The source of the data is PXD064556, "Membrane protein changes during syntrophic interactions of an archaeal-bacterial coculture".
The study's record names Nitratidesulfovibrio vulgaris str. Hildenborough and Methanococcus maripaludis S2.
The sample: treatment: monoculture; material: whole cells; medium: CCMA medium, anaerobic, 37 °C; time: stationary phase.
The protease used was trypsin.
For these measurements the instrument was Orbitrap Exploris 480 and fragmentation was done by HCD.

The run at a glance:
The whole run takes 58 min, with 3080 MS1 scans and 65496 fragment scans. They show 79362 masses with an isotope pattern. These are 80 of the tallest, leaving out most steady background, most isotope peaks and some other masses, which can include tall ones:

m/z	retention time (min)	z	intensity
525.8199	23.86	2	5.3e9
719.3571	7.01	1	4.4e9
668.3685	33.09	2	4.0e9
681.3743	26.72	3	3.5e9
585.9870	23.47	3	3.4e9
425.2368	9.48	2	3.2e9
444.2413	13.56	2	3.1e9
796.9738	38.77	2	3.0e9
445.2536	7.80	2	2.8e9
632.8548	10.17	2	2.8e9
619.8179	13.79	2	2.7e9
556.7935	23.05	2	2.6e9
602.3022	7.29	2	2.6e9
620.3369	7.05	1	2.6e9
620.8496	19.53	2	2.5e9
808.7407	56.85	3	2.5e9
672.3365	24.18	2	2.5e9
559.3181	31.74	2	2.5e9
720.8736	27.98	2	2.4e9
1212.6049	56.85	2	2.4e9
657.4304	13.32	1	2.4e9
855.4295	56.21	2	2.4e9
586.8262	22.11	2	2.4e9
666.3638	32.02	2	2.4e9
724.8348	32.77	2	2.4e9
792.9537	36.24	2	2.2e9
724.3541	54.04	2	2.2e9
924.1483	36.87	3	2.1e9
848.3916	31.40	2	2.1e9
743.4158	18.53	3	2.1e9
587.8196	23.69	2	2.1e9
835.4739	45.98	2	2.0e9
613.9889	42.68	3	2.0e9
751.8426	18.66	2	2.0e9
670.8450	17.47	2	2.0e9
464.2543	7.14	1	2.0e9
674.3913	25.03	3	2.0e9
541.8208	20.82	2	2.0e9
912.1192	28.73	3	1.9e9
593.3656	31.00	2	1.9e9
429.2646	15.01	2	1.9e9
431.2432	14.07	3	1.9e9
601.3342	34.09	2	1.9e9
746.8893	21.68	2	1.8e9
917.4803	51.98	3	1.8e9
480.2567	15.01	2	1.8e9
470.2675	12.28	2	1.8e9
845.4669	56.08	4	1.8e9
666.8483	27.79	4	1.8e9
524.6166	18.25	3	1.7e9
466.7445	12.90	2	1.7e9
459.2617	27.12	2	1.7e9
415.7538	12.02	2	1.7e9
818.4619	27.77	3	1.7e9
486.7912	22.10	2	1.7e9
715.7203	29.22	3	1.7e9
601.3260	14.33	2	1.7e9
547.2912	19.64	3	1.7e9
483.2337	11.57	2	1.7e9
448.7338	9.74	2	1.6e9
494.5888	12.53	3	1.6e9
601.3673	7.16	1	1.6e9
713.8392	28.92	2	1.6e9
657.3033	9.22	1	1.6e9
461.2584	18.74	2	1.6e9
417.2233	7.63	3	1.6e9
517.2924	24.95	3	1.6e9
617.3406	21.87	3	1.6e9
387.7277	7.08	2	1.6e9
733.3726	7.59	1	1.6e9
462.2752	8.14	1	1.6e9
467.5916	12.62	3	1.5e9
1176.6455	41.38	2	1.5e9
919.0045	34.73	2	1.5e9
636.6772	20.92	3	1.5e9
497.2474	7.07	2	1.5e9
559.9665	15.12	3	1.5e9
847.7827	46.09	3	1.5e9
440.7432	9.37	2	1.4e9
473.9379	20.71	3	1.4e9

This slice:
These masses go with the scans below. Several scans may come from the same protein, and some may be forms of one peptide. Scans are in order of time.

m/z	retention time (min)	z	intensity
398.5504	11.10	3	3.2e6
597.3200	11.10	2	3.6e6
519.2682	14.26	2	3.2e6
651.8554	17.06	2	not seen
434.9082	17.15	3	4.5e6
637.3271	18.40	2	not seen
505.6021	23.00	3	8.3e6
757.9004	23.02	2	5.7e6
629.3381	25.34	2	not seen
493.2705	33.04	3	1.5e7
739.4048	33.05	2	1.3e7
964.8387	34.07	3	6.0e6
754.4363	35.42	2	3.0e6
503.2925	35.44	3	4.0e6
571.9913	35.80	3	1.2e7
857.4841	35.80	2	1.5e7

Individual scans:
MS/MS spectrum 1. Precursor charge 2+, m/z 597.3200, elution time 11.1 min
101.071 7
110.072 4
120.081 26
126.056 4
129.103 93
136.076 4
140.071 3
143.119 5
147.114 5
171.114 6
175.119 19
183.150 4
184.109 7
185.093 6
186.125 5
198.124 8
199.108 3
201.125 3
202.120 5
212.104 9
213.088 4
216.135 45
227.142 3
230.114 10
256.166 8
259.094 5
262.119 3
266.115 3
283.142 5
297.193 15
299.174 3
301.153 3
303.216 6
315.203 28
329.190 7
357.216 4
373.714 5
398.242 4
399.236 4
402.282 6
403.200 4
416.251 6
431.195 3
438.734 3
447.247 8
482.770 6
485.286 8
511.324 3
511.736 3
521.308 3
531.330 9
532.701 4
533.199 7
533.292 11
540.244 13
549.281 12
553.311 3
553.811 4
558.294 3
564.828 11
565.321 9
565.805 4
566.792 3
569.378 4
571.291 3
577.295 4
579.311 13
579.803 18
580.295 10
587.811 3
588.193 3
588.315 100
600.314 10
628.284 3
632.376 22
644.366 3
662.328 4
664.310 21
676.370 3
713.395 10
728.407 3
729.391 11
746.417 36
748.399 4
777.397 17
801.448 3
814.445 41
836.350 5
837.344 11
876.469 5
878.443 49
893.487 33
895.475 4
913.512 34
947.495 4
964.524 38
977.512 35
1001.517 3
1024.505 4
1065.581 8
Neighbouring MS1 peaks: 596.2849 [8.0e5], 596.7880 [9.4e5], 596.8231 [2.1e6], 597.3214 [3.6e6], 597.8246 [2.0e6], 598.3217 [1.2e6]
Best candidate: QTAFNTEVKR
How sure: confident
Source protein: Conserved hypothetical archaeal protein (MMP1568, Q6LWY6)
Interpreted peaks: y1 at 175.12, y2 at 303.22, y3 at 402.28, y4 at 531.33, y5 at 632.38, y6 at 746.42, y6 2+ at 373.71, y7 at 893.49, y7 2+ at 447.25, y8 at 964.52, y8 2+ at 482.77, y9 at 1065.58, y9 2+ at 533.29, b2 at 230.11, b3 at 301.15, y6-H2O at 728.41, y6-NH3 at 729.39, y7-NH3 at 876.47, y7-NH3 2+ at 438.73, y8-NH3 at 947.50, b2-H2O at 212.10, b2-NH3 at 213.09, b3-H2O at 283.14, b4-NH3 at 431.20, b9-H2O at 1001.52, a1 at 101.07, a2 at 202.12, p-H2O 2+ at 588.32, EVK internal at 357.22, Imm-F at 120.08
Another precursor seems to contribute: SKVTIDQVM[Oxidation]R [z=2] - b2 at 216.14, b3 at 315.20, b4 at 416.25, y4 at 549.28, b6 at 644.37, y5 at 664.31, y6 at 777.40, y7 at 878.44, y8 at 977.51

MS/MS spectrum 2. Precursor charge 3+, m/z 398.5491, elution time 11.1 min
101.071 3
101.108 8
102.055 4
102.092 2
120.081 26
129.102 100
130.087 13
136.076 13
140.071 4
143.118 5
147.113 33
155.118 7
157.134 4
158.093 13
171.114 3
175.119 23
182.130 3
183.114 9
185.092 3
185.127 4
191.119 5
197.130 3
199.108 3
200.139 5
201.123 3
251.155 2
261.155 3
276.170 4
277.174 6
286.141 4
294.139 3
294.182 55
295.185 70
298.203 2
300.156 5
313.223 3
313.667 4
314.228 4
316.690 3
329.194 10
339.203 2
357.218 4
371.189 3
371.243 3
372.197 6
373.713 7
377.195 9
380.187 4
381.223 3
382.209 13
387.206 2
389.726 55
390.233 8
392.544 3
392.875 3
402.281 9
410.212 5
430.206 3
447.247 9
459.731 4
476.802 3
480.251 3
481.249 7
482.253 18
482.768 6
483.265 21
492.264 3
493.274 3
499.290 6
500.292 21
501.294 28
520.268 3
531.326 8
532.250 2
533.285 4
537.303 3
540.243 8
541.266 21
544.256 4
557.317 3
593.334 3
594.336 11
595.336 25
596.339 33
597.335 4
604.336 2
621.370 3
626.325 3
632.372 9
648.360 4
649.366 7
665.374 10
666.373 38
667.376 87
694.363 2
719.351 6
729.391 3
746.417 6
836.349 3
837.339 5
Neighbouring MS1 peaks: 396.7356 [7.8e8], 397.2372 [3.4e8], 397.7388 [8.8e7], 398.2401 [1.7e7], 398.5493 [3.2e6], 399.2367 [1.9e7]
Same neutral mass as scan 1, at another charge and at about the same time. Recurring here: scan 1's y3, y4, y5, y6, y6 2+, y7 2+, y8 2+ and y9 2+.
Best candidate: QTAFNTEVKR
How sure: probable
Source protein: Conserved hypothetical archaeal protein (MMP1568, Q6LWY6)
Interpreted peaks: y1 at 175.12, y3 at 402.28, y4 at 531.33, y5 at 632.37, y5 2+ at 316.69, y6 at 746.42, y6 2+ at 373.71, y7 2+ at 447.25, y8 2+ at 482.77, y9 2+ at 533.29, y1-NH3 at 158.09, y6-NH3 at 729.39, b4-H2O at 430.21, b5-H2O at 544.26, a1 at 101.07, p-H2O 3+ at 392.54, p-NH3 3+ at 392.88, Imm-K at 101.11, Imm-E at 102.06, Imm-F at 120.08

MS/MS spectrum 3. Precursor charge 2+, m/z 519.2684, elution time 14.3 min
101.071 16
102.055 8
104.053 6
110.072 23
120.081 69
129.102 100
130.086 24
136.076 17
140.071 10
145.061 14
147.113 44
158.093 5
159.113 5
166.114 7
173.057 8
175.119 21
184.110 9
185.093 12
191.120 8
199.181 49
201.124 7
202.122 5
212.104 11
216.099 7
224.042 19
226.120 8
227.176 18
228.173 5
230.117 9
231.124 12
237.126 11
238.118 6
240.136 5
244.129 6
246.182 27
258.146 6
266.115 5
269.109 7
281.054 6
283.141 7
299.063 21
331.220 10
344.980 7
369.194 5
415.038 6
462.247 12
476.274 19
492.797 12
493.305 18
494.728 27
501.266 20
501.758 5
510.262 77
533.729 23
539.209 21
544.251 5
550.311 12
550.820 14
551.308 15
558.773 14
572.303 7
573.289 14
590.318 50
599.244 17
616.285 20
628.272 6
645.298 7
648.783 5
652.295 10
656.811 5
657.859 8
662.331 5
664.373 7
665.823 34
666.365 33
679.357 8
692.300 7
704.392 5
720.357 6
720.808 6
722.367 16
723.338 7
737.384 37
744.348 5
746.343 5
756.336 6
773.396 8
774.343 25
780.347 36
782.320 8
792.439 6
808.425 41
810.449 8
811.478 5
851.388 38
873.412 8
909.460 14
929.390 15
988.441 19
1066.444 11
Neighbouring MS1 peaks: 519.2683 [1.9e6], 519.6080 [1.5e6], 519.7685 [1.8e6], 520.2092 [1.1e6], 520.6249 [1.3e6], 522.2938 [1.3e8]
Compared with scan 1, the neutral mass is about 156.10 Da lighter. Shared peaks include scan 1's b2. Shifted by that mass: scan 1's y2 to 147.11 (y1 here), y3 to 246.18 (y2 here), y5 to 476.27 (y4 here), y6 to 590.32 (y5 here), y7 to 737.38 (y6 here).
Best candidate: QTAFNTEVK
How sure: confident
Source protein: Conserved hypothetical archaeal protein (MMP1568, Q6LWY6)
Interpreted peaks: y1 at 147.11, y2 at 246.18, y4 at 476.27, y5 at 590.32, y6 at 737.38, y6 2+ at 369.19, y7 at 808.43, y8 at 909.46, b2 at 230.12, y1-H2O at 129.10, y1-NH3 at 130.09, y2-H2O at 228.17, y5-H2O at 572.30, y5-NH3 at 573.29, y6-NH3 at 720.36, b2-H2O at 212.10, b3-H2O at 283.14, b5-H2O at 544.25, b6-H2O at 645.30, b7-H2O at 774.34, b8-H2O at 873.41, a1 at 101.07, a2 at 202.12, p-H2O 2+ at 510.26, Imm-E at 102.06, Imm-F at 120.08

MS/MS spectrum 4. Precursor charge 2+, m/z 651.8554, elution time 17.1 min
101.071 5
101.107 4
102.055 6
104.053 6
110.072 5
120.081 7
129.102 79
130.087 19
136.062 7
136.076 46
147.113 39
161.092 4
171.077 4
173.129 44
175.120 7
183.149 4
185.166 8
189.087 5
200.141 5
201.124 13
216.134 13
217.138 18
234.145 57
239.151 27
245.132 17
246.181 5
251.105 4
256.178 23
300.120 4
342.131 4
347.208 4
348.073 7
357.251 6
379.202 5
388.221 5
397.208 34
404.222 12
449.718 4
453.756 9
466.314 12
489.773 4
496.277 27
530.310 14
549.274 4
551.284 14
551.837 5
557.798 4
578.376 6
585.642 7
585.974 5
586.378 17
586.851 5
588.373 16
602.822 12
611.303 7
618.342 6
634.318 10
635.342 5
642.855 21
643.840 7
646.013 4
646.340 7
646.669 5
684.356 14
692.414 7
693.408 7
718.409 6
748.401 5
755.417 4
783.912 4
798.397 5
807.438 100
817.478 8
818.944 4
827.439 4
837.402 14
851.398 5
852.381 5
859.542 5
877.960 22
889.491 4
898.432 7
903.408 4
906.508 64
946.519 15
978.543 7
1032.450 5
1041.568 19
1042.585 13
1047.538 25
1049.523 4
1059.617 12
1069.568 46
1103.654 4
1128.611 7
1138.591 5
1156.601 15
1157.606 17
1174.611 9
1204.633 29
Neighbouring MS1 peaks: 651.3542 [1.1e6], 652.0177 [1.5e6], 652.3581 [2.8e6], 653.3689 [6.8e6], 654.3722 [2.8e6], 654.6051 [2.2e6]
Best candidate: VRPLPEDVYSK
How sure: confident
Source protein: Conserved hypothetical archaeal protein (MMP1568, Q6LWY6)
Interpreted peaks: y1 at 147.11, y2 at 234.15, y3 at 397.21, y4 at 496.28, y5 at 611.30, y7 at 837.40, y9 at 1047.54, b2 at 256.18, b4 at 466.31, b6 at 692.41, b7 at 807.44, b7 2+ at 404.22, b8 at 906.51, b8 2+ at 453.76, b9 at 1069.57, b10 at 1156.60, y1-H2O at 129.10, y1-NH3 at 130.09, y2-H2O at 216.13, y3-H2O at 379.20, b2-NH3 at 239.15, b10-H2O at 1138.59, a9 at 1041.57, a10 at 1128.61, p-H2O 2+ at 642.86, YS internal at 251.11, PED internal at 342.13, Imm-K at 101.11, Imm-E at 102.06, Imm-Y at 136.08, b10 isotope at 1157.61

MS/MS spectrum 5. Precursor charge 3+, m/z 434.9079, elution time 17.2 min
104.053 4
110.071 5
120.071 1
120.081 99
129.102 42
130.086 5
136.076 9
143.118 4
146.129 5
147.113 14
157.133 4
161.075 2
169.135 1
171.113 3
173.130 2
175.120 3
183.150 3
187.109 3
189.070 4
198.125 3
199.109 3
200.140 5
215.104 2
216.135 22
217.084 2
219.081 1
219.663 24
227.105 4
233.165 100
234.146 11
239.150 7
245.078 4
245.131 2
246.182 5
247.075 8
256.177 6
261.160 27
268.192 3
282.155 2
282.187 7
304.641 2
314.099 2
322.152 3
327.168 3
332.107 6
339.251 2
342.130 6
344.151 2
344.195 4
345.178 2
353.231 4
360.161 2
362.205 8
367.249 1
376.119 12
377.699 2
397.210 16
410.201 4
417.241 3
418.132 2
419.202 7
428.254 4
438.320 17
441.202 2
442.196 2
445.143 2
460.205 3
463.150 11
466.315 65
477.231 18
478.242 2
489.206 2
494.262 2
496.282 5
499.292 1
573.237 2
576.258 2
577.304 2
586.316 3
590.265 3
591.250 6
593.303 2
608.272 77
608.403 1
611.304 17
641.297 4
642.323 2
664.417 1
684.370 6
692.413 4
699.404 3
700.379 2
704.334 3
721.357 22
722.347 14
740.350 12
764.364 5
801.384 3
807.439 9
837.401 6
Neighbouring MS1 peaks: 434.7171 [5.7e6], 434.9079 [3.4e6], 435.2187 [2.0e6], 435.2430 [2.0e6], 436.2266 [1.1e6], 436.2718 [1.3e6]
Same neutral mass as scan 4, at another charge and at about the same time. Recurring here: that scan's b6, b7, y1, y2, y3, y4, y5 and y7.
Best candidate: VRPLPEDVYSK
How sure: confident
Source protein: Conserved hypothetical archaeal protein (MMP1568, Q6LWY6)
Interpreted peaks: y1 at 147.11, y2 at 234.15, y3 at 397.21, y3 2+ at 199.11, y4 at 496.28, y5 at 611.30, y6 at 740.35, y7 at 837.40, y7 2+ at 419.20, b2 at 256.18, b3 at 353.23, b4 at 466.32, b5 2+ at 282.19, b6 at 692.41, b7 at 807.44, y1-H2O at 129.10, y1-NH3 at 130.09, y2-H2O at 216.14, y7-H2O 2+ at 410.20, b2-NH3 at 239.15, b2-NH3 2+ at 120.08, a4 at 438.32, a6 at 664.42, PED internal at 342.13, RPL internal at 367.25, PEDV internal at 441.20, Imm-Y at 136.08

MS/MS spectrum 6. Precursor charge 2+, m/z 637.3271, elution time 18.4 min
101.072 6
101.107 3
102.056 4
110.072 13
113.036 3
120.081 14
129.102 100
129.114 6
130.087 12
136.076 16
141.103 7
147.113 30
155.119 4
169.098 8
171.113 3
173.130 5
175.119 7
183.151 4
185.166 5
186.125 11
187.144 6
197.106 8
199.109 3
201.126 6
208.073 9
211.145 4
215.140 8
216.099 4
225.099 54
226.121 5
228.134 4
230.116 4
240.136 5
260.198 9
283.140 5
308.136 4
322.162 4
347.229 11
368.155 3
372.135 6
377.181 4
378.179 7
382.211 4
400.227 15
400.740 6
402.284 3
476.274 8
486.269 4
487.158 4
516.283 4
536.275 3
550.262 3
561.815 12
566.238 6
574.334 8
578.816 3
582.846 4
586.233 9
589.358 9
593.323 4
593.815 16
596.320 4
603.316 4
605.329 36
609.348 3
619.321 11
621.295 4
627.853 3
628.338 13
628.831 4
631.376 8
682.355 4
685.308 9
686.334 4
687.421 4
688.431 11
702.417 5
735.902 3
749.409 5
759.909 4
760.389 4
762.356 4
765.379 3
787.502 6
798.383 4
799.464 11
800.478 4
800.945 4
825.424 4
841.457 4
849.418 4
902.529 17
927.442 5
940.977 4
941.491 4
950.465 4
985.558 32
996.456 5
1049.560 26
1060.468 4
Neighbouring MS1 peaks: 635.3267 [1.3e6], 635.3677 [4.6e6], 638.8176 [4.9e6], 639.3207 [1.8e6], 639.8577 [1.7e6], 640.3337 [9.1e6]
Best candidate: SHM[Oxidation]DVVIESLK
How sure: confident
Source protein: Conserved archaeal protein (MMP0979, Q6LYL2)
Interpreted peaks: y1 at 147.11, y2 at 260.20, y3 at 347.23, y4 at 476.27, y5 at 589.36, y6 at 688.43, y7 at 787.50, y8 at 902.53, y9 at 1049.56, y10 2+ at 593.82, b2 at 225.10, b3 at 372.14, b4 at 487.16, b5 at 586.23, b6 at 685.31, b7 at 798.38, b8 at 927.44, y1-H2O at 129.10, y1-NH3 at 130.09, y9-CH4SO at 985.56, y9-H2O 2+ at 516.28, y10-CH4SO 2+ at 561.82, b3-CH4SO at 308.14, b9-CH4SO at 950.47, b9-H2O at 996.46, a2 at 197.11, p-CH4SO 2+ at 605.33, Imm-K at 101.11, Imm-E at 102.06, Imm-H at 110.07

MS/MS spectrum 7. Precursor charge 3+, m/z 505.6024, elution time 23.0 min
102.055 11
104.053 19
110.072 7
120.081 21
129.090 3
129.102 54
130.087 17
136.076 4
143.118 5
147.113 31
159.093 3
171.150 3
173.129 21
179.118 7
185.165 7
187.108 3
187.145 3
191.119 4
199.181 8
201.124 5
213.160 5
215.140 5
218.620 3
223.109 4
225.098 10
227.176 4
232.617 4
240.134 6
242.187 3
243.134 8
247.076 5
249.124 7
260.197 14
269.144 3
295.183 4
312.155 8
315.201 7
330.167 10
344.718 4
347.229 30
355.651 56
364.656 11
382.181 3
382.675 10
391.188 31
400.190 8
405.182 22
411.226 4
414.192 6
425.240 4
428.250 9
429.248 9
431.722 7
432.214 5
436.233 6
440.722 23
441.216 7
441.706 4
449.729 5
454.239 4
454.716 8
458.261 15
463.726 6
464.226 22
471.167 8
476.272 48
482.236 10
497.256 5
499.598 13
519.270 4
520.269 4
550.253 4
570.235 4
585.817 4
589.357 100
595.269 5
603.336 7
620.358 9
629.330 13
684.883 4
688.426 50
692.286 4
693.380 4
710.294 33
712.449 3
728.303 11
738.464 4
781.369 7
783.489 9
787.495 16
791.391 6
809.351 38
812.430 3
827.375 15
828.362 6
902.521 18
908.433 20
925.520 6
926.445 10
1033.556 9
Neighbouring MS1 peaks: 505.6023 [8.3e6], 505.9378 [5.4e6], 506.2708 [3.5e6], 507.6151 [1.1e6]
Compared with scan 6, the neutral mass is about 241.15 Da heavier. Recurring here: that scan's y1, y2, y3, y4, y5, y6, y7 and y8. Moved by the same mass: scan 6's b4 to 728.30 (b6 here), b5 to 827.38 (b7 here), b6 to 926.45 (b8 here).
Best candidate: EKSHMDVVIESLK
How sure: confident
Source protein: Conserved archaeal protein (MMP0979, Q6LYL2)
Interpreted peaks: y1 at 147.11, y2 at 260.20, y3 at 347.23, y4 at 476.27, y5 at 589.36, y5 2+ at 295.18, y6 at 688.43, y6 2+ at 344.72, y7 at 787.50, y8 at 902.52, y9 at 1033.56, y10 2+ at 585.82, y11 2+ at 629.33, y12 2+ at 693.38, b4 at 482.24, b6 at 728.30, b6 2+ at 364.66, b7 at 827.38, b7 2+ at 414.19, b8 at 926.45, b8 2+ at 463.73, b9 2+ at 520.27, y1-H2O at 129.10, y1-NH3 at 130.09, y2-H2O at 242.19, y4-H2O at 458.26, b2-H2O at 240.13, b4-H2O at 464.23, b4-H2O 2+ at 232.62, b5-H2O at 595.27, b6-H2O at 710.29, b6-H2O 2+ at 355.65, b7-H2O 2+ at 405.18, b8-H2O at 908.43, b8-H2O 2+ at 454.72, a1 at 102.06, a4 at 454.24, p-H2O 3+ at 499.60, SL-CO internal at 173.13, VI-CO internal at 185.17, SL internal at 201.12, VI internal at 213.16, IE-CO internal at 215.14, SH internal at 225.10, IE internal at 243.13, MD internal at 247.08, IES-H2O internal at 312.16, IES internal at 330.17, SHMD internal at 471.17, Imm-M at 104.05, Imm-H at 110.07

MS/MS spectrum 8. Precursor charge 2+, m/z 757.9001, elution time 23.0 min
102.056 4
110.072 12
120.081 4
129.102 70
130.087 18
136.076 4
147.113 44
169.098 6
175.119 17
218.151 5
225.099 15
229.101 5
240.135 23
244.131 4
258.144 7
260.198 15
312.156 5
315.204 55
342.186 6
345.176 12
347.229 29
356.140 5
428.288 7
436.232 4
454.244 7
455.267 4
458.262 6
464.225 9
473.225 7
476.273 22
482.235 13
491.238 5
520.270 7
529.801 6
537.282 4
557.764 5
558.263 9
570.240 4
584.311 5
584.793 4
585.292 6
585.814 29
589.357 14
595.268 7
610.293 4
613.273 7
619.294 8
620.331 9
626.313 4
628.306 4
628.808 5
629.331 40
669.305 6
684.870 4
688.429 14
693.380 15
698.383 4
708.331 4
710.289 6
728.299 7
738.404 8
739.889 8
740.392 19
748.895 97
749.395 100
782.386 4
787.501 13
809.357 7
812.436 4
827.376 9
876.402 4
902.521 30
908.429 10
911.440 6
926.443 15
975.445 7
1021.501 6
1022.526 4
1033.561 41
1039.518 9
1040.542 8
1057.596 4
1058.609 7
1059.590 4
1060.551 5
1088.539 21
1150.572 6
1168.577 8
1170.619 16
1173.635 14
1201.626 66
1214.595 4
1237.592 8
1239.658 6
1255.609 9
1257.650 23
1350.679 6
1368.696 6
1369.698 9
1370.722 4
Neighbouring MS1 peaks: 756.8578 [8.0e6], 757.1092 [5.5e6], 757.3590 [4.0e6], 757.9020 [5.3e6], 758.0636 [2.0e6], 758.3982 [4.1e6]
The same neutral mass as scan 7, at another charge and at about the same time. Recurring here: that scan's y5, y6, y7, y8, y9, y10 2+, y11 2+ and y12 2+.
Best candidate: EKSHMDVVIESLK
How sure: confident
Source protein: Conserved archaeal protein (MMP0979, Q6LYL2)
Interpreted peaks: y1 at 147.11, y2 at 260.20, y3 at 347.23, y4 at 476.27, y5 at 589.36, y6 at 688.43, y7 at 787.50, y8 at 902.52, y9 at 1033.56, y10 at 1170.62, y10 2+ at 585.81, y11 at 1257.65, y11 2+ at 629.33, y12 2+ at 693.38, b2 at 258.14, b3 at 345.18, b4 at 482.24, b5 at 613.27, b6 at 728.30, b7 at 827.38, b8 at 926.44, b9 at 1039.52, b9 2+ at 520.27, b10 at 1168.58, b10 2+ at 584.79, b11 at 1255.61, b11 2+ at 628.31, b12 at 1368.70, y1-H2O at 129.10, y1-NH3 at 130.09, y4-H2O at 458.26, y11-H2O at 1239.66, y11-H2O 2+ at 620.33, y12-NH3 2+ at 684.87, b2-H2O at 240.14, b4-H2O at 464.23, b5-H2O at 595.27, b6-H2O at 710.29, b6-NH3 2+ at 356.14, b7-H2O at 809.36, b8-H2O at 908.43, b9-H2O at 1021.50, b10-H2O at 1150.57, b11-H2O at 1237.59, b11-H2O 2+ at 619.29, b12-H2O at 1350.68, a1 at 102.06, a4 at 454.24, p-H2O 2+ at 748.90, p-NH3 2+ at 749.40, SH internal at 225.10, Imm-H at 110.07, b10 2+ isotope at 585.29, b11 2+ isotope at 628.81, b12 isotope at 1369.70

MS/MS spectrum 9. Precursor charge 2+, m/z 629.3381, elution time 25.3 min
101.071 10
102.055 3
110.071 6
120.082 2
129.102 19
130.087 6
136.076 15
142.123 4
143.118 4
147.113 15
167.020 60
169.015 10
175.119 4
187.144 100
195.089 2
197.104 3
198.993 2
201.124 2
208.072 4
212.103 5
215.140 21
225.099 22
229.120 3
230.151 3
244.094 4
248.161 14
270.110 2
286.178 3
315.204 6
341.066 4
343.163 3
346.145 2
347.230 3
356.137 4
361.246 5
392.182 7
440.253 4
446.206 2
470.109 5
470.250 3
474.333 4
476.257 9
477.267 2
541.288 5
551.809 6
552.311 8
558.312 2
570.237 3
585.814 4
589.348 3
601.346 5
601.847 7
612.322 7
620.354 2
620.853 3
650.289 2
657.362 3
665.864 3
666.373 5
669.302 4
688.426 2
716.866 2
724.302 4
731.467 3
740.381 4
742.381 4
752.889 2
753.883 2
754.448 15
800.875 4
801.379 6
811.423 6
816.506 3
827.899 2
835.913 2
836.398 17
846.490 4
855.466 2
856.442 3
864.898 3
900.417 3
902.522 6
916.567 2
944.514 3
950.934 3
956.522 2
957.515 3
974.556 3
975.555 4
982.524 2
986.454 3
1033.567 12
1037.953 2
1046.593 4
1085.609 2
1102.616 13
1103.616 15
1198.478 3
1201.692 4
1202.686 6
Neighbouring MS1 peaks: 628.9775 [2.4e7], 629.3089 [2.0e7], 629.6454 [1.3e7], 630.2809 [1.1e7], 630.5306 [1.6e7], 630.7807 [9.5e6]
Relative to scan 6, the neutral mass is about 15.98 Da lighter. The peaks in common include scan 6's b2, y1, y3, y6 and y8. Moved by the same mass, divided by the ion's charge: that scan's y9 to 1033.57, y10 2+ to 585.81.
Best candidate: SHMDVVIESLK
How sure: probable
Source protein: Conserved archaeal protein (MMP0979, Q6LYL2)
Interpreted peaks: y1 at 147.11, y3 at 347.23, y6 at 688.43, y8 at 902.52, y9 at 1033.57, y10 2+ at 585.81, b2 at 225.10, b3 at 356.14, b5 at 570.24, b6 at 669.30, y1-H2O at 129.10, y1-NH3 at 130.09, y5-H2O 2+ at 286.18, a2 at 197.10, Imm-E at 102.06, Imm-H at 110.07

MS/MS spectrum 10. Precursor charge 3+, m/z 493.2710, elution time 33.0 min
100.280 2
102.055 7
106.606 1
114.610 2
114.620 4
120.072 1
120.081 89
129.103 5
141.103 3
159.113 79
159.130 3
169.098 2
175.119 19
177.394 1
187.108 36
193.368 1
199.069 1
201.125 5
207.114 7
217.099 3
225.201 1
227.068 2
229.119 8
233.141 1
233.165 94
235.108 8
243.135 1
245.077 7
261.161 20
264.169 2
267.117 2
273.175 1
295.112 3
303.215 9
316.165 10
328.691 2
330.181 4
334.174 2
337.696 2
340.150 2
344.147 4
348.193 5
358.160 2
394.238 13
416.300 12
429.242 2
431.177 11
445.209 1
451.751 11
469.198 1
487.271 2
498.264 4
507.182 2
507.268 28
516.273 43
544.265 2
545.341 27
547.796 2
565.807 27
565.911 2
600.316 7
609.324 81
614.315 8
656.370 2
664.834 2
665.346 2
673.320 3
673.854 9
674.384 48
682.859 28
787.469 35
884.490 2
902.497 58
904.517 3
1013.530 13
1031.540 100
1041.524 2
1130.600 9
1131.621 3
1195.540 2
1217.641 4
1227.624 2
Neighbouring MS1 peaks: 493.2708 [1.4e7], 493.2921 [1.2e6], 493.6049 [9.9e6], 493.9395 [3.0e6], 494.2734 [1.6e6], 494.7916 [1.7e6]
Best candidate: LFSVEDLEELKR
How sure: confident
Source protein: Conserved archaeal protein (MMP0979, Q6LYL2)
Interpreted peaks: y1 at 175.12, y2 at 303.22, y3 at 416.30, y4 at 545.34, y4 2+ at 273.18, y5 at 674.38, y5 2+ at 337.70, y6 at 787.47, y6 2+ at 394.24, y7 at 902.50, y7 2+ at 451.75, y8 at 1031.54, y8 2+ at 516.27, y9 at 1130.60, y9 2+ at 565.81, y10 at 1217.64, y10 2+ at 609.32, y11 2+ at 682.86, b2 at 261.16, b3 at 348.19, y4-H2O 2+ at 264.17, y5-H2O at 656.37, y5-H2O 2+ at 328.69, y7-H2O at 884.49, y8-H2O at 1013.53, y8-H2O 2+ at 507.27, y10-H2O 2+ at 600.32, y11-H2O 2+ at 673.85, b3-H2O at 330.18, b6-H2O at 673.32, a2 at 233.17, p-H2O 3+ at 487.27, SV-CO internal at 159.11, SV-H2O internal at 169.10, SV internal at 187.11, VE-CO internal at 201.13, FS-CO internal at 207.11, FS-H2O internal at 217.10, ED-H2O internal at 227.07, VE internal at 229.12, FS internal at 235.11, LE internal at 243.14, ED internal at 245.08, EDL-H2O internal at 340.15, VED internal at 344.15, EDL internal at 358.16, SVED internal at 431.18, Imm-E at 102.06, Imm-F at 120.08

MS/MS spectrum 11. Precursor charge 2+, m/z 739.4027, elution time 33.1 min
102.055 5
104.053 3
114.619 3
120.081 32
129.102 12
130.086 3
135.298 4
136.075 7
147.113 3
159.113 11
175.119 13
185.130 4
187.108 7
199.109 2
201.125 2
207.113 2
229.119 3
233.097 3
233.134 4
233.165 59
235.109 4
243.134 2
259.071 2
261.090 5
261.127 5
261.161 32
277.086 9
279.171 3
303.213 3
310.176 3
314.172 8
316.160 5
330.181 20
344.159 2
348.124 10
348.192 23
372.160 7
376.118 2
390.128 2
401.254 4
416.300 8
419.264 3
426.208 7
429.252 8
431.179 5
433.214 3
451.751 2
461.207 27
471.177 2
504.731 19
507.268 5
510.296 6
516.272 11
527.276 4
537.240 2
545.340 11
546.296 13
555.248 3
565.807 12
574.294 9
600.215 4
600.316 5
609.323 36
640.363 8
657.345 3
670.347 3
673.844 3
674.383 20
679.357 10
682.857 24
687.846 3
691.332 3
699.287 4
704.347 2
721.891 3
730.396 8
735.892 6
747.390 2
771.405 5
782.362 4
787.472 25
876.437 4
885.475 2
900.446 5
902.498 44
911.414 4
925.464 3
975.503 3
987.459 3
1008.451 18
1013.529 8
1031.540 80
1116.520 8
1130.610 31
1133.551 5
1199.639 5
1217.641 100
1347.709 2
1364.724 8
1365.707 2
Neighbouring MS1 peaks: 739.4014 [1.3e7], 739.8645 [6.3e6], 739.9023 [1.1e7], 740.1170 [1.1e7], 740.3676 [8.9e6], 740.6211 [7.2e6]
Same neutral mass as scan 10, at another charge and at about the same time. Shared peaks include scan 10's y7 2+, y8, y8 2+, y9, y9 2+, y10, y10 2+ and y11 2+.
Best candidate: LFSVEDLEELKR
How sure: confident
Source protein: Conserved archaeal protein (MMP0979, Q6LYL2)
Interpreted peaks: y1 at 175.12, y2 at 303.21, y3 at 416.30, y4 at 545.34, y5 at 674.38, y6 at 787.47, y7 at 902.50, y7 2+ at 451.75, y8 at 1031.54, y8 2+ at 516.27, y9 at 1130.61, y9 2+ at 565.81, y10 at 1217.64, y10 2+ at 609.32, y11 2+ at 682.86, b2 at 261.16, b3 at 348.19, b6 at 691.33, y7-NH3 at 885.48, y8-H2O at 1013.53, y8-H2O 2+ at 507.27, y10-H2O at 1199.64, y10-H2O 2+ at 600.32, b3-H2O at 330.18, b4-H2O at 429.25, a2 at 233.17, p-H2O 2+ at 730.40, SV-CO internal at 159.11, SV internal at 187.11, VE-CO internal at 201.13, FS-CO internal at 207.11, VE internal at 229.12, FS internal at 235.11, LE internal at 243.13, SVED internal at 431.18, Imm-E at 102.06, Imm-F at 120.08
Another precursor seems to contribute: RAPMAIMESEKIIYSEVPEDEEVYK [z=4] - y1 at 147.11, y2 at 310.18, b5 at 527.28, b6 at 640.36, b7 at 771.41, y6 at 782.36, b8 at 900.45, y8 at 1008.45, b10 at 1116.52

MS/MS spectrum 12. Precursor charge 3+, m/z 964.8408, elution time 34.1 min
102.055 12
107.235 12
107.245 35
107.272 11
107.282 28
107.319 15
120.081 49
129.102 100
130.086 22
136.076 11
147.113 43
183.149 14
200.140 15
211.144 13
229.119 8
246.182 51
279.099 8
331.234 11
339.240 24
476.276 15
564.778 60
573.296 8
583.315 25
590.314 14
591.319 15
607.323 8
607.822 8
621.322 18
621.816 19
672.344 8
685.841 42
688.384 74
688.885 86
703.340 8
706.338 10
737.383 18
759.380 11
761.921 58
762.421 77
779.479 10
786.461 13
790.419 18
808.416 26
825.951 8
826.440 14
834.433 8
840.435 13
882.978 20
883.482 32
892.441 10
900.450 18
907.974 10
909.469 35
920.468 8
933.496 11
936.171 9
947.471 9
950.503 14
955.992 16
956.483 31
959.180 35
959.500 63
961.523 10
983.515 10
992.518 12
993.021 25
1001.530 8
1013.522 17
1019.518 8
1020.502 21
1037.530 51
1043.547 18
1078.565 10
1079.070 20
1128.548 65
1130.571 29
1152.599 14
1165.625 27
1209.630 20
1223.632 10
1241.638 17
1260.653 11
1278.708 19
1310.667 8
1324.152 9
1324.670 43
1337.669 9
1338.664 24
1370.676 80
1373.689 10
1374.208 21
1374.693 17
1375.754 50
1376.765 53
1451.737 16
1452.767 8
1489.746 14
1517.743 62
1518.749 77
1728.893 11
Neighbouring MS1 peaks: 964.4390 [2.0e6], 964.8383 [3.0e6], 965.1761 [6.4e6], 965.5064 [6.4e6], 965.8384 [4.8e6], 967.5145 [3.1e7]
Against scan 3, this peptide measures about 1854.98 Da heavier. The peaks in common include that scan's y1, y2, y4, y5, y6, y7 and y8.
Best candidate: MGQALRNEIDLEFPLKQTAFNTEVK
How sure: confident
Source protein: Conserved hypothetical archaeal protein (MMP1568, Q6LWY6)
Interpreted peaks: y1 at 147.11, y2 at 246.18, y4 at 476.28, y5 at 590.31, y6 at 737.38, y7 at 808.42, y8 at 909.47, y9 at 1037.53, y10 at 1165.63, y10 2+ at 583.32, y11 at 1278.71, y12 at 1375.75, y12 2+ at 688.38, y13 2+ at 761.92, y14 2+ at 826.44, y15 2+ at 882.98, b9 at 1013.52, b10 at 1128.55, b10 2+ at 564.78, b11 at 1241.64, b11 2+ at 621.32, b12 at 1370.68, b12 2+ at 685.84, b13 at 1517.74, b13 2+ at 759.38, b17 2+ at 992.52, b19 2+ at 1078.57, b24 2+ at 1373.69, y1-H2O at 129.10, y1-NH3 at 130.09, y7-H2O at 790.42, y8-NH3 at 892.44, y9-H2O at 1019.52, y9-NH3 at 1020.50, b11-H2O at 1223.63, b17-H2O 2+ at 983.52, a13 at 1489.75, PL-CO internal at 183.15, PL internal at 211.14, ID internal at 229.12, PLK internal at 339.24, Imm-E at 102.06, Imm-F at 120.08, y12 2+ isotope at 688.89, y13 2+ isotope at 762.42, y15 2+ isotope at 883.48, b17 2+ isotope at 993.02, b19 2+ isotope at 1079.07, y12 isotope at 1376.77, b13 isotope at 1518.75

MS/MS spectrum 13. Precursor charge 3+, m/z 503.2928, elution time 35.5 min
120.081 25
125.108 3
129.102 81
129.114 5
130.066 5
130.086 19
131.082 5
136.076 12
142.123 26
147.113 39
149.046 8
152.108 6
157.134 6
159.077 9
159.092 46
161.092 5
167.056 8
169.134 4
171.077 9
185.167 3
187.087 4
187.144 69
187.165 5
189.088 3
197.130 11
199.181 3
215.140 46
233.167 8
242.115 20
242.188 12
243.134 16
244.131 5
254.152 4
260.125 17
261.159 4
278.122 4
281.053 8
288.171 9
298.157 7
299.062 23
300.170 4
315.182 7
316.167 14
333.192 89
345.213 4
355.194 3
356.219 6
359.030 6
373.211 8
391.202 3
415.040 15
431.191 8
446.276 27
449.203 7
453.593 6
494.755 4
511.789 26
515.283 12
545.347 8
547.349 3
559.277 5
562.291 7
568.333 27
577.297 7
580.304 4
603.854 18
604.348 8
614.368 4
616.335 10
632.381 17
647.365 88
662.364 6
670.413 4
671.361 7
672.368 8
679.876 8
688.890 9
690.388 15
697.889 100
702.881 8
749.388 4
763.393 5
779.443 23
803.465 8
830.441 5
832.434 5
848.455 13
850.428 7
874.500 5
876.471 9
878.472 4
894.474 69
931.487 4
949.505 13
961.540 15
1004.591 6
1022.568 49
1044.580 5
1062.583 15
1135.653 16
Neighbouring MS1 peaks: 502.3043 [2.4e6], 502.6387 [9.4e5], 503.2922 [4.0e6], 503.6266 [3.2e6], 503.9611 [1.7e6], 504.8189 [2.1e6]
Best candidate: ITSALKDFSVIWK
How sure: confident
Source protein: Conserved hypothetical archaeal protein (MMP1568, Q6LWY6)
Interpreted peaks: y1 at 147.11, y2 at 333.19, y3 at 446.28, y4 at 545.35, y5 at 632.38, y6 at 779.44, y7 at 894.47, y8 at 1022.57, y8 2+ at 511.79, y9 at 1135.65, y9 2+ at 568.33, y10 2+ at 603.85, y11 2+ at 647.37, y12 2+ at 697.89, b2 at 215.14, b4 at 373.21, b10 at 1062.58, y1-H2O at 129.10, y1-NH3 at 130.09, y2-H2O at 315.18, y2-NH3 at 316.17, y5-H2O at 614.37, y12-H2O 2+ at 688.89, b2-H2O at 197.13, b4-H2O at 355.19, b10-H2O at 1044.58, b12-H2O 2+ at 672.37, a2 at 187.14, a4 at 345.21, SA-CO internal at 131.08, SA internal at 159.08, TS-CO internal at 161.09, TS-H2O internal at 171.08, TS internal at 189.09, TSA-H2O internal at 242.12, LK internal at 242.19, KD internal at 244.13, TSA internal at 260.13, IW internal at 300.17, DFSV internal at 449.20, Imm-F at 120.08, Imm-W at 159.09

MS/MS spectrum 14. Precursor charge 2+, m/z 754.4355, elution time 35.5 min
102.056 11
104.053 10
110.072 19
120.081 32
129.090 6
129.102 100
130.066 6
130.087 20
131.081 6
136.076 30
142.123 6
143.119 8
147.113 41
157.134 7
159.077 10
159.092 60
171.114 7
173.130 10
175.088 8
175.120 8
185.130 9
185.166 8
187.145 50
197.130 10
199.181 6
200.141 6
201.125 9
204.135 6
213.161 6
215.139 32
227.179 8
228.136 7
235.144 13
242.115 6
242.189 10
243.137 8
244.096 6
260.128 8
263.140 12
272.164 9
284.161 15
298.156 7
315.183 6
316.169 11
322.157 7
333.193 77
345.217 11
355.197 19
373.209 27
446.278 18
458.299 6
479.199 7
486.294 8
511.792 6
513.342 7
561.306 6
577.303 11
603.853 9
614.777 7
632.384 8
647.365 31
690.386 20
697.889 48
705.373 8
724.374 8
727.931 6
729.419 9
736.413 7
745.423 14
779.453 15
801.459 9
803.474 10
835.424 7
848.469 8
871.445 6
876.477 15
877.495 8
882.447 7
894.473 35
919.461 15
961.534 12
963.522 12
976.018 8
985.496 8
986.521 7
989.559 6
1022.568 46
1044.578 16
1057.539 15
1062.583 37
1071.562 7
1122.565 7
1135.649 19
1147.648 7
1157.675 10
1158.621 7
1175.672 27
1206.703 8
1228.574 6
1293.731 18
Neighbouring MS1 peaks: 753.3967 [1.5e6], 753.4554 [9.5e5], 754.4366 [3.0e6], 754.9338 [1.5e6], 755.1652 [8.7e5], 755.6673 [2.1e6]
Same neutral mass as scan 13, at another charge and at about the same time. Shared peaks include that scan's y6, y7, y8, y8 2+, y9, y10 2+, y11 2+ and y12 2+.
Best candidate: ITSALKDFSVIWK
How sure: confident
Source protein: Conserved hypothetical archaeal protein (MMP1568, Q6LWY6)
Interpreted peaks: y1 at 147.11, y2 at 333.19, y3 at 446.28, y5 at 632.38, y6 at 779.45, y7 at 894.47, y8 at 1022.57, y8 2+ at 511.79, y9 at 1135.65, y10 at 1206.70, y10 2+ at 603.85, y11 at 1293.73, y11 2+ at 647.37, y12 2+ at 697.89, b2 at 215.14, b4 at 373.21, b5 at 486.29, b7 at 729.42, b8 at 876.48, b9 at 963.52, b10 at 1062.58, b11 at 1175.67, y1-H2O at 129.10, y1-NH3 at 130.09, y2-H2O at 315.18, y2-NH3 at 316.17, b2-H2O at 197.13, b3-H2O at 284.16, b4-H2O at 355.20, b10-H2O at 1044.58, b11-H2O at 1157.68, a2 at 187.15, a4 at 345.22, a5 at 458.30, p-H2O 2+ at 745.42, SA-CO internal at 131.08, AL-CO internal at 157.13, SA internal at 159.08, AL internal at 185.13, VI-CO internal at 185.17, VI internal at 213.16, LK internal at 242.19, Imm-F at 120.08, Imm-W at 159.09

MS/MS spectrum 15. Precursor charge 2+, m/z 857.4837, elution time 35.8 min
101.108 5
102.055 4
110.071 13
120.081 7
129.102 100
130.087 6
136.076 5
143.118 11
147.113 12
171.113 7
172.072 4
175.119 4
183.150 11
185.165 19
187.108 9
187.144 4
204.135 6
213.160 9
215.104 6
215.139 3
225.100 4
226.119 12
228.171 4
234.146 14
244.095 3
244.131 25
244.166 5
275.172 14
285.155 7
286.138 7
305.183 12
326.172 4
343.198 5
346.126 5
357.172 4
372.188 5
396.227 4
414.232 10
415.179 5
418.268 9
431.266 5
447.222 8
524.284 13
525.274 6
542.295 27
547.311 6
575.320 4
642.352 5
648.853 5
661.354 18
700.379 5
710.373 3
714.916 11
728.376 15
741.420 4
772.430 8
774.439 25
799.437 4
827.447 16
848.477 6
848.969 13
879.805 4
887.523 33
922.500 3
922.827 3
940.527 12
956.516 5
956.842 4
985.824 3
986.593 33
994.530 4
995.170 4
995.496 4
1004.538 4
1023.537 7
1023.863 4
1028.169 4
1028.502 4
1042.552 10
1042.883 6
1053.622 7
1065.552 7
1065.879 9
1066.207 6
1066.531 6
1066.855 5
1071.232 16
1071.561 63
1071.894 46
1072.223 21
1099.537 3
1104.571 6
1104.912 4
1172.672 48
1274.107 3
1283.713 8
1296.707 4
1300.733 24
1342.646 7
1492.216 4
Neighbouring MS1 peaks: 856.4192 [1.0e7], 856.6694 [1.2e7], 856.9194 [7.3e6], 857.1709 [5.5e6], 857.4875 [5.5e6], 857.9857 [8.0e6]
Best candidate: GIDKQWVILNELASK
How sure: confident
Source protein: Conserved hypothetical archaeal protein (MMP1568, Q6LWY6)
Interpreted peaks: y1 at 147.11, y2 at 234.15, y3 at 305.18, y4 at 418.27, y5 at 547.31, y6 at 661.35, y7 at 774.44, y8 at 887.52, y9 at 986.59, y10 at 1172.67, y11 at 1300.73, y12 2+ at 714.92, y13 2+ at 772.43, b2 at 171.11, b3 at 286.14, b4 at 414.23, b5 at 542.30, b6 at 728.38, b7 at 827.45, b8 at 940.53, b9 at 1053.62, b11 at 1296.71, b11 2+ at 648.85, y1-H2O at 129.10, y1-NH3 at 130.09, y11-NH3 at 1283.71, y11-NH3 2+ at 642.35, b4-H2O at 396.23, b5-H2O at 524.28, b5-NH3 at 525.27, a2 at 143.12, a6 at 700.38, p-H2O 2+ at 848.48, p-NH3 2+ at 848.97, VI-CO internal at 185.17, VI internal at 213.16, NE internal at 244.10, DK internal at 244.13, DKQ internal at 372.19, Imm-K at 101.11, Imm-E at 102.06

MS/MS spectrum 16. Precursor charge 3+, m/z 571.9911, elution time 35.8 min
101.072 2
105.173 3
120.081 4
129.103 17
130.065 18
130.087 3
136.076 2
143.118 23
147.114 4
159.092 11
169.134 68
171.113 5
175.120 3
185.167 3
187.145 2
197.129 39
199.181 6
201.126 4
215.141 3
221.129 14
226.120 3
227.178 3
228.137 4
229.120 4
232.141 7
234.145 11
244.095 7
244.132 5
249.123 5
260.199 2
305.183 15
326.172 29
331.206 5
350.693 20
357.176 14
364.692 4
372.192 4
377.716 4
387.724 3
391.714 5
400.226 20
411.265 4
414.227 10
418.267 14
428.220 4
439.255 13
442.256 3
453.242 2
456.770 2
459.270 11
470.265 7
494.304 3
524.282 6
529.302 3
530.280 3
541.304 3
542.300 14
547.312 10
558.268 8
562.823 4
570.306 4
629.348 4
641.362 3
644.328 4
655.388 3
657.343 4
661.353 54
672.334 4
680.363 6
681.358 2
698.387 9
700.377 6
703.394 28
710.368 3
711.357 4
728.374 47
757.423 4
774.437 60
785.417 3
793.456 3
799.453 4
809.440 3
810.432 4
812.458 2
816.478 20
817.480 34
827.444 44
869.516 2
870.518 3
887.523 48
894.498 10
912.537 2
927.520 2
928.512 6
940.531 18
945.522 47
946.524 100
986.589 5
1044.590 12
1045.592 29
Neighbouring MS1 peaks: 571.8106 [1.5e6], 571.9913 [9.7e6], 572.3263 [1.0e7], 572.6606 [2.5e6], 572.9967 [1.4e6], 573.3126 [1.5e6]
Same neutral mass as scan 15, at another charge and at about the same time. Shared peaks include that scan's y2, y3, y4, y5, y6, y7, y8 and y9.
Best candidate: GIDKQWVILNELASK
How sure: confident
Source protein: Conserved hypothetical archaeal protein (MMP1568, Q6LWY6)
Interpreted peaks: y1 at 147.11, y2 at 234.15, y3 at 305.18, y4 at 418.27, y5 at 547.31, y6 at 661.35, y7 at 774.44, y7 2+ at 387.72, y8 at 887.52, y9 at 986.59, b2 at 171.11, b5 at 542.30, b6 at 728.37, b6 2+ at 364.69, b7 at 827.44, b8 at 940.53, y1-H2O at 129.10, y1-NH3 at 130.09, y4-NH3 2+ at 201.13, y5-H2O at 529.30, y5-NH3 at 530.28, y6-NH3 at 644.33, y8-H2O at 869.52, b5-H2O at 524.28, b6-H2O at 710.37, b7-H2O at 809.44, a2 at 143.12, a6 at 700.38, a7 at 799.45, a8 at 912.54, LNE internal at 357.18, DKQ internal at 372.19, ILNE internal at 470.27, DKQW internal at 558.27, Imm-Q at 101.07, Imm-W at 159.09, y8-H2O isotope at 870.52

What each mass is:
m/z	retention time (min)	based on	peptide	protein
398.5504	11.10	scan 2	QTAFNTEVKR	Conserved hypothetical archaeal protein (Q6LWY6)
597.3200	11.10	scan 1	QTAFNTEVKR	Conserved hypothetical archaeal protein (Q6LWY6)
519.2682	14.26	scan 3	QTAFNTEVK	Conserved hypothetical archaeal protein (Q6LWY6)
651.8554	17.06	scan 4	VRPLPEDVYSK	Conserved hypothetical archaeal protein (Q6LWY6)
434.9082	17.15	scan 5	VRPLPEDVYSK	Conserved hypothetical archaeal protein (Q6LWY6)
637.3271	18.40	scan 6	SHM[Oxidation]DVVIESLK	Conserved archaeal protein (Q6LYL2)
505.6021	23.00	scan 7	EKSHMDVVIESLK	Conserved archaeal protein (Q6LYL2)
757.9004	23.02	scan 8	EKSHMDVVIESLK	Conserved archaeal protein (Q6LYL2)
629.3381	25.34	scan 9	SHMDVVIESLK	Conserved archaeal protein (Q6LYL2)
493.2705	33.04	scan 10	LFSVEDLEELKR	Conserved archaeal protein (Q6LYL2)
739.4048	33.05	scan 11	LFSVEDLEELKR	Conserved archaeal protein (Q6LYL2)
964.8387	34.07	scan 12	MGQALRNEIDLEFPLKQTAFNTEVK	Conserved hypothetical archaeal protein (Q6LWY6)
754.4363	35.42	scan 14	ITSALKDFSVIWK	Conserved hypothetical archaeal protein (Q6LWY6)
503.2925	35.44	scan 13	ITSALKDFSVIWK	Conserved hypothetical archaeal protein (Q6LWY6)
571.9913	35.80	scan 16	GIDKQWVILNELASK	Conserved hypothetical archaeal protein (Q6LWY6)
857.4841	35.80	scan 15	GIDKQWVILNELASK	Conserved hypothetical archaeal protein (Q6LWY6)

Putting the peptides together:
- Scans 1, 2, 3, 4, 5, 12, 13, 14, 15 and 16: 6 peptides of Conserved hypothetical archaeal protein (MMP1568, Q6LWY6). These scans cover residues 6-20, 24-34, 86-111 and 161-173 of its 177 residues.
- Scans 6, 7, 8, 9, 10 and 11: 3 peptides of Conserved archaeal protein (MMP0979, Q6LYL2). These scans cover residues 125-149 of its 154 residues.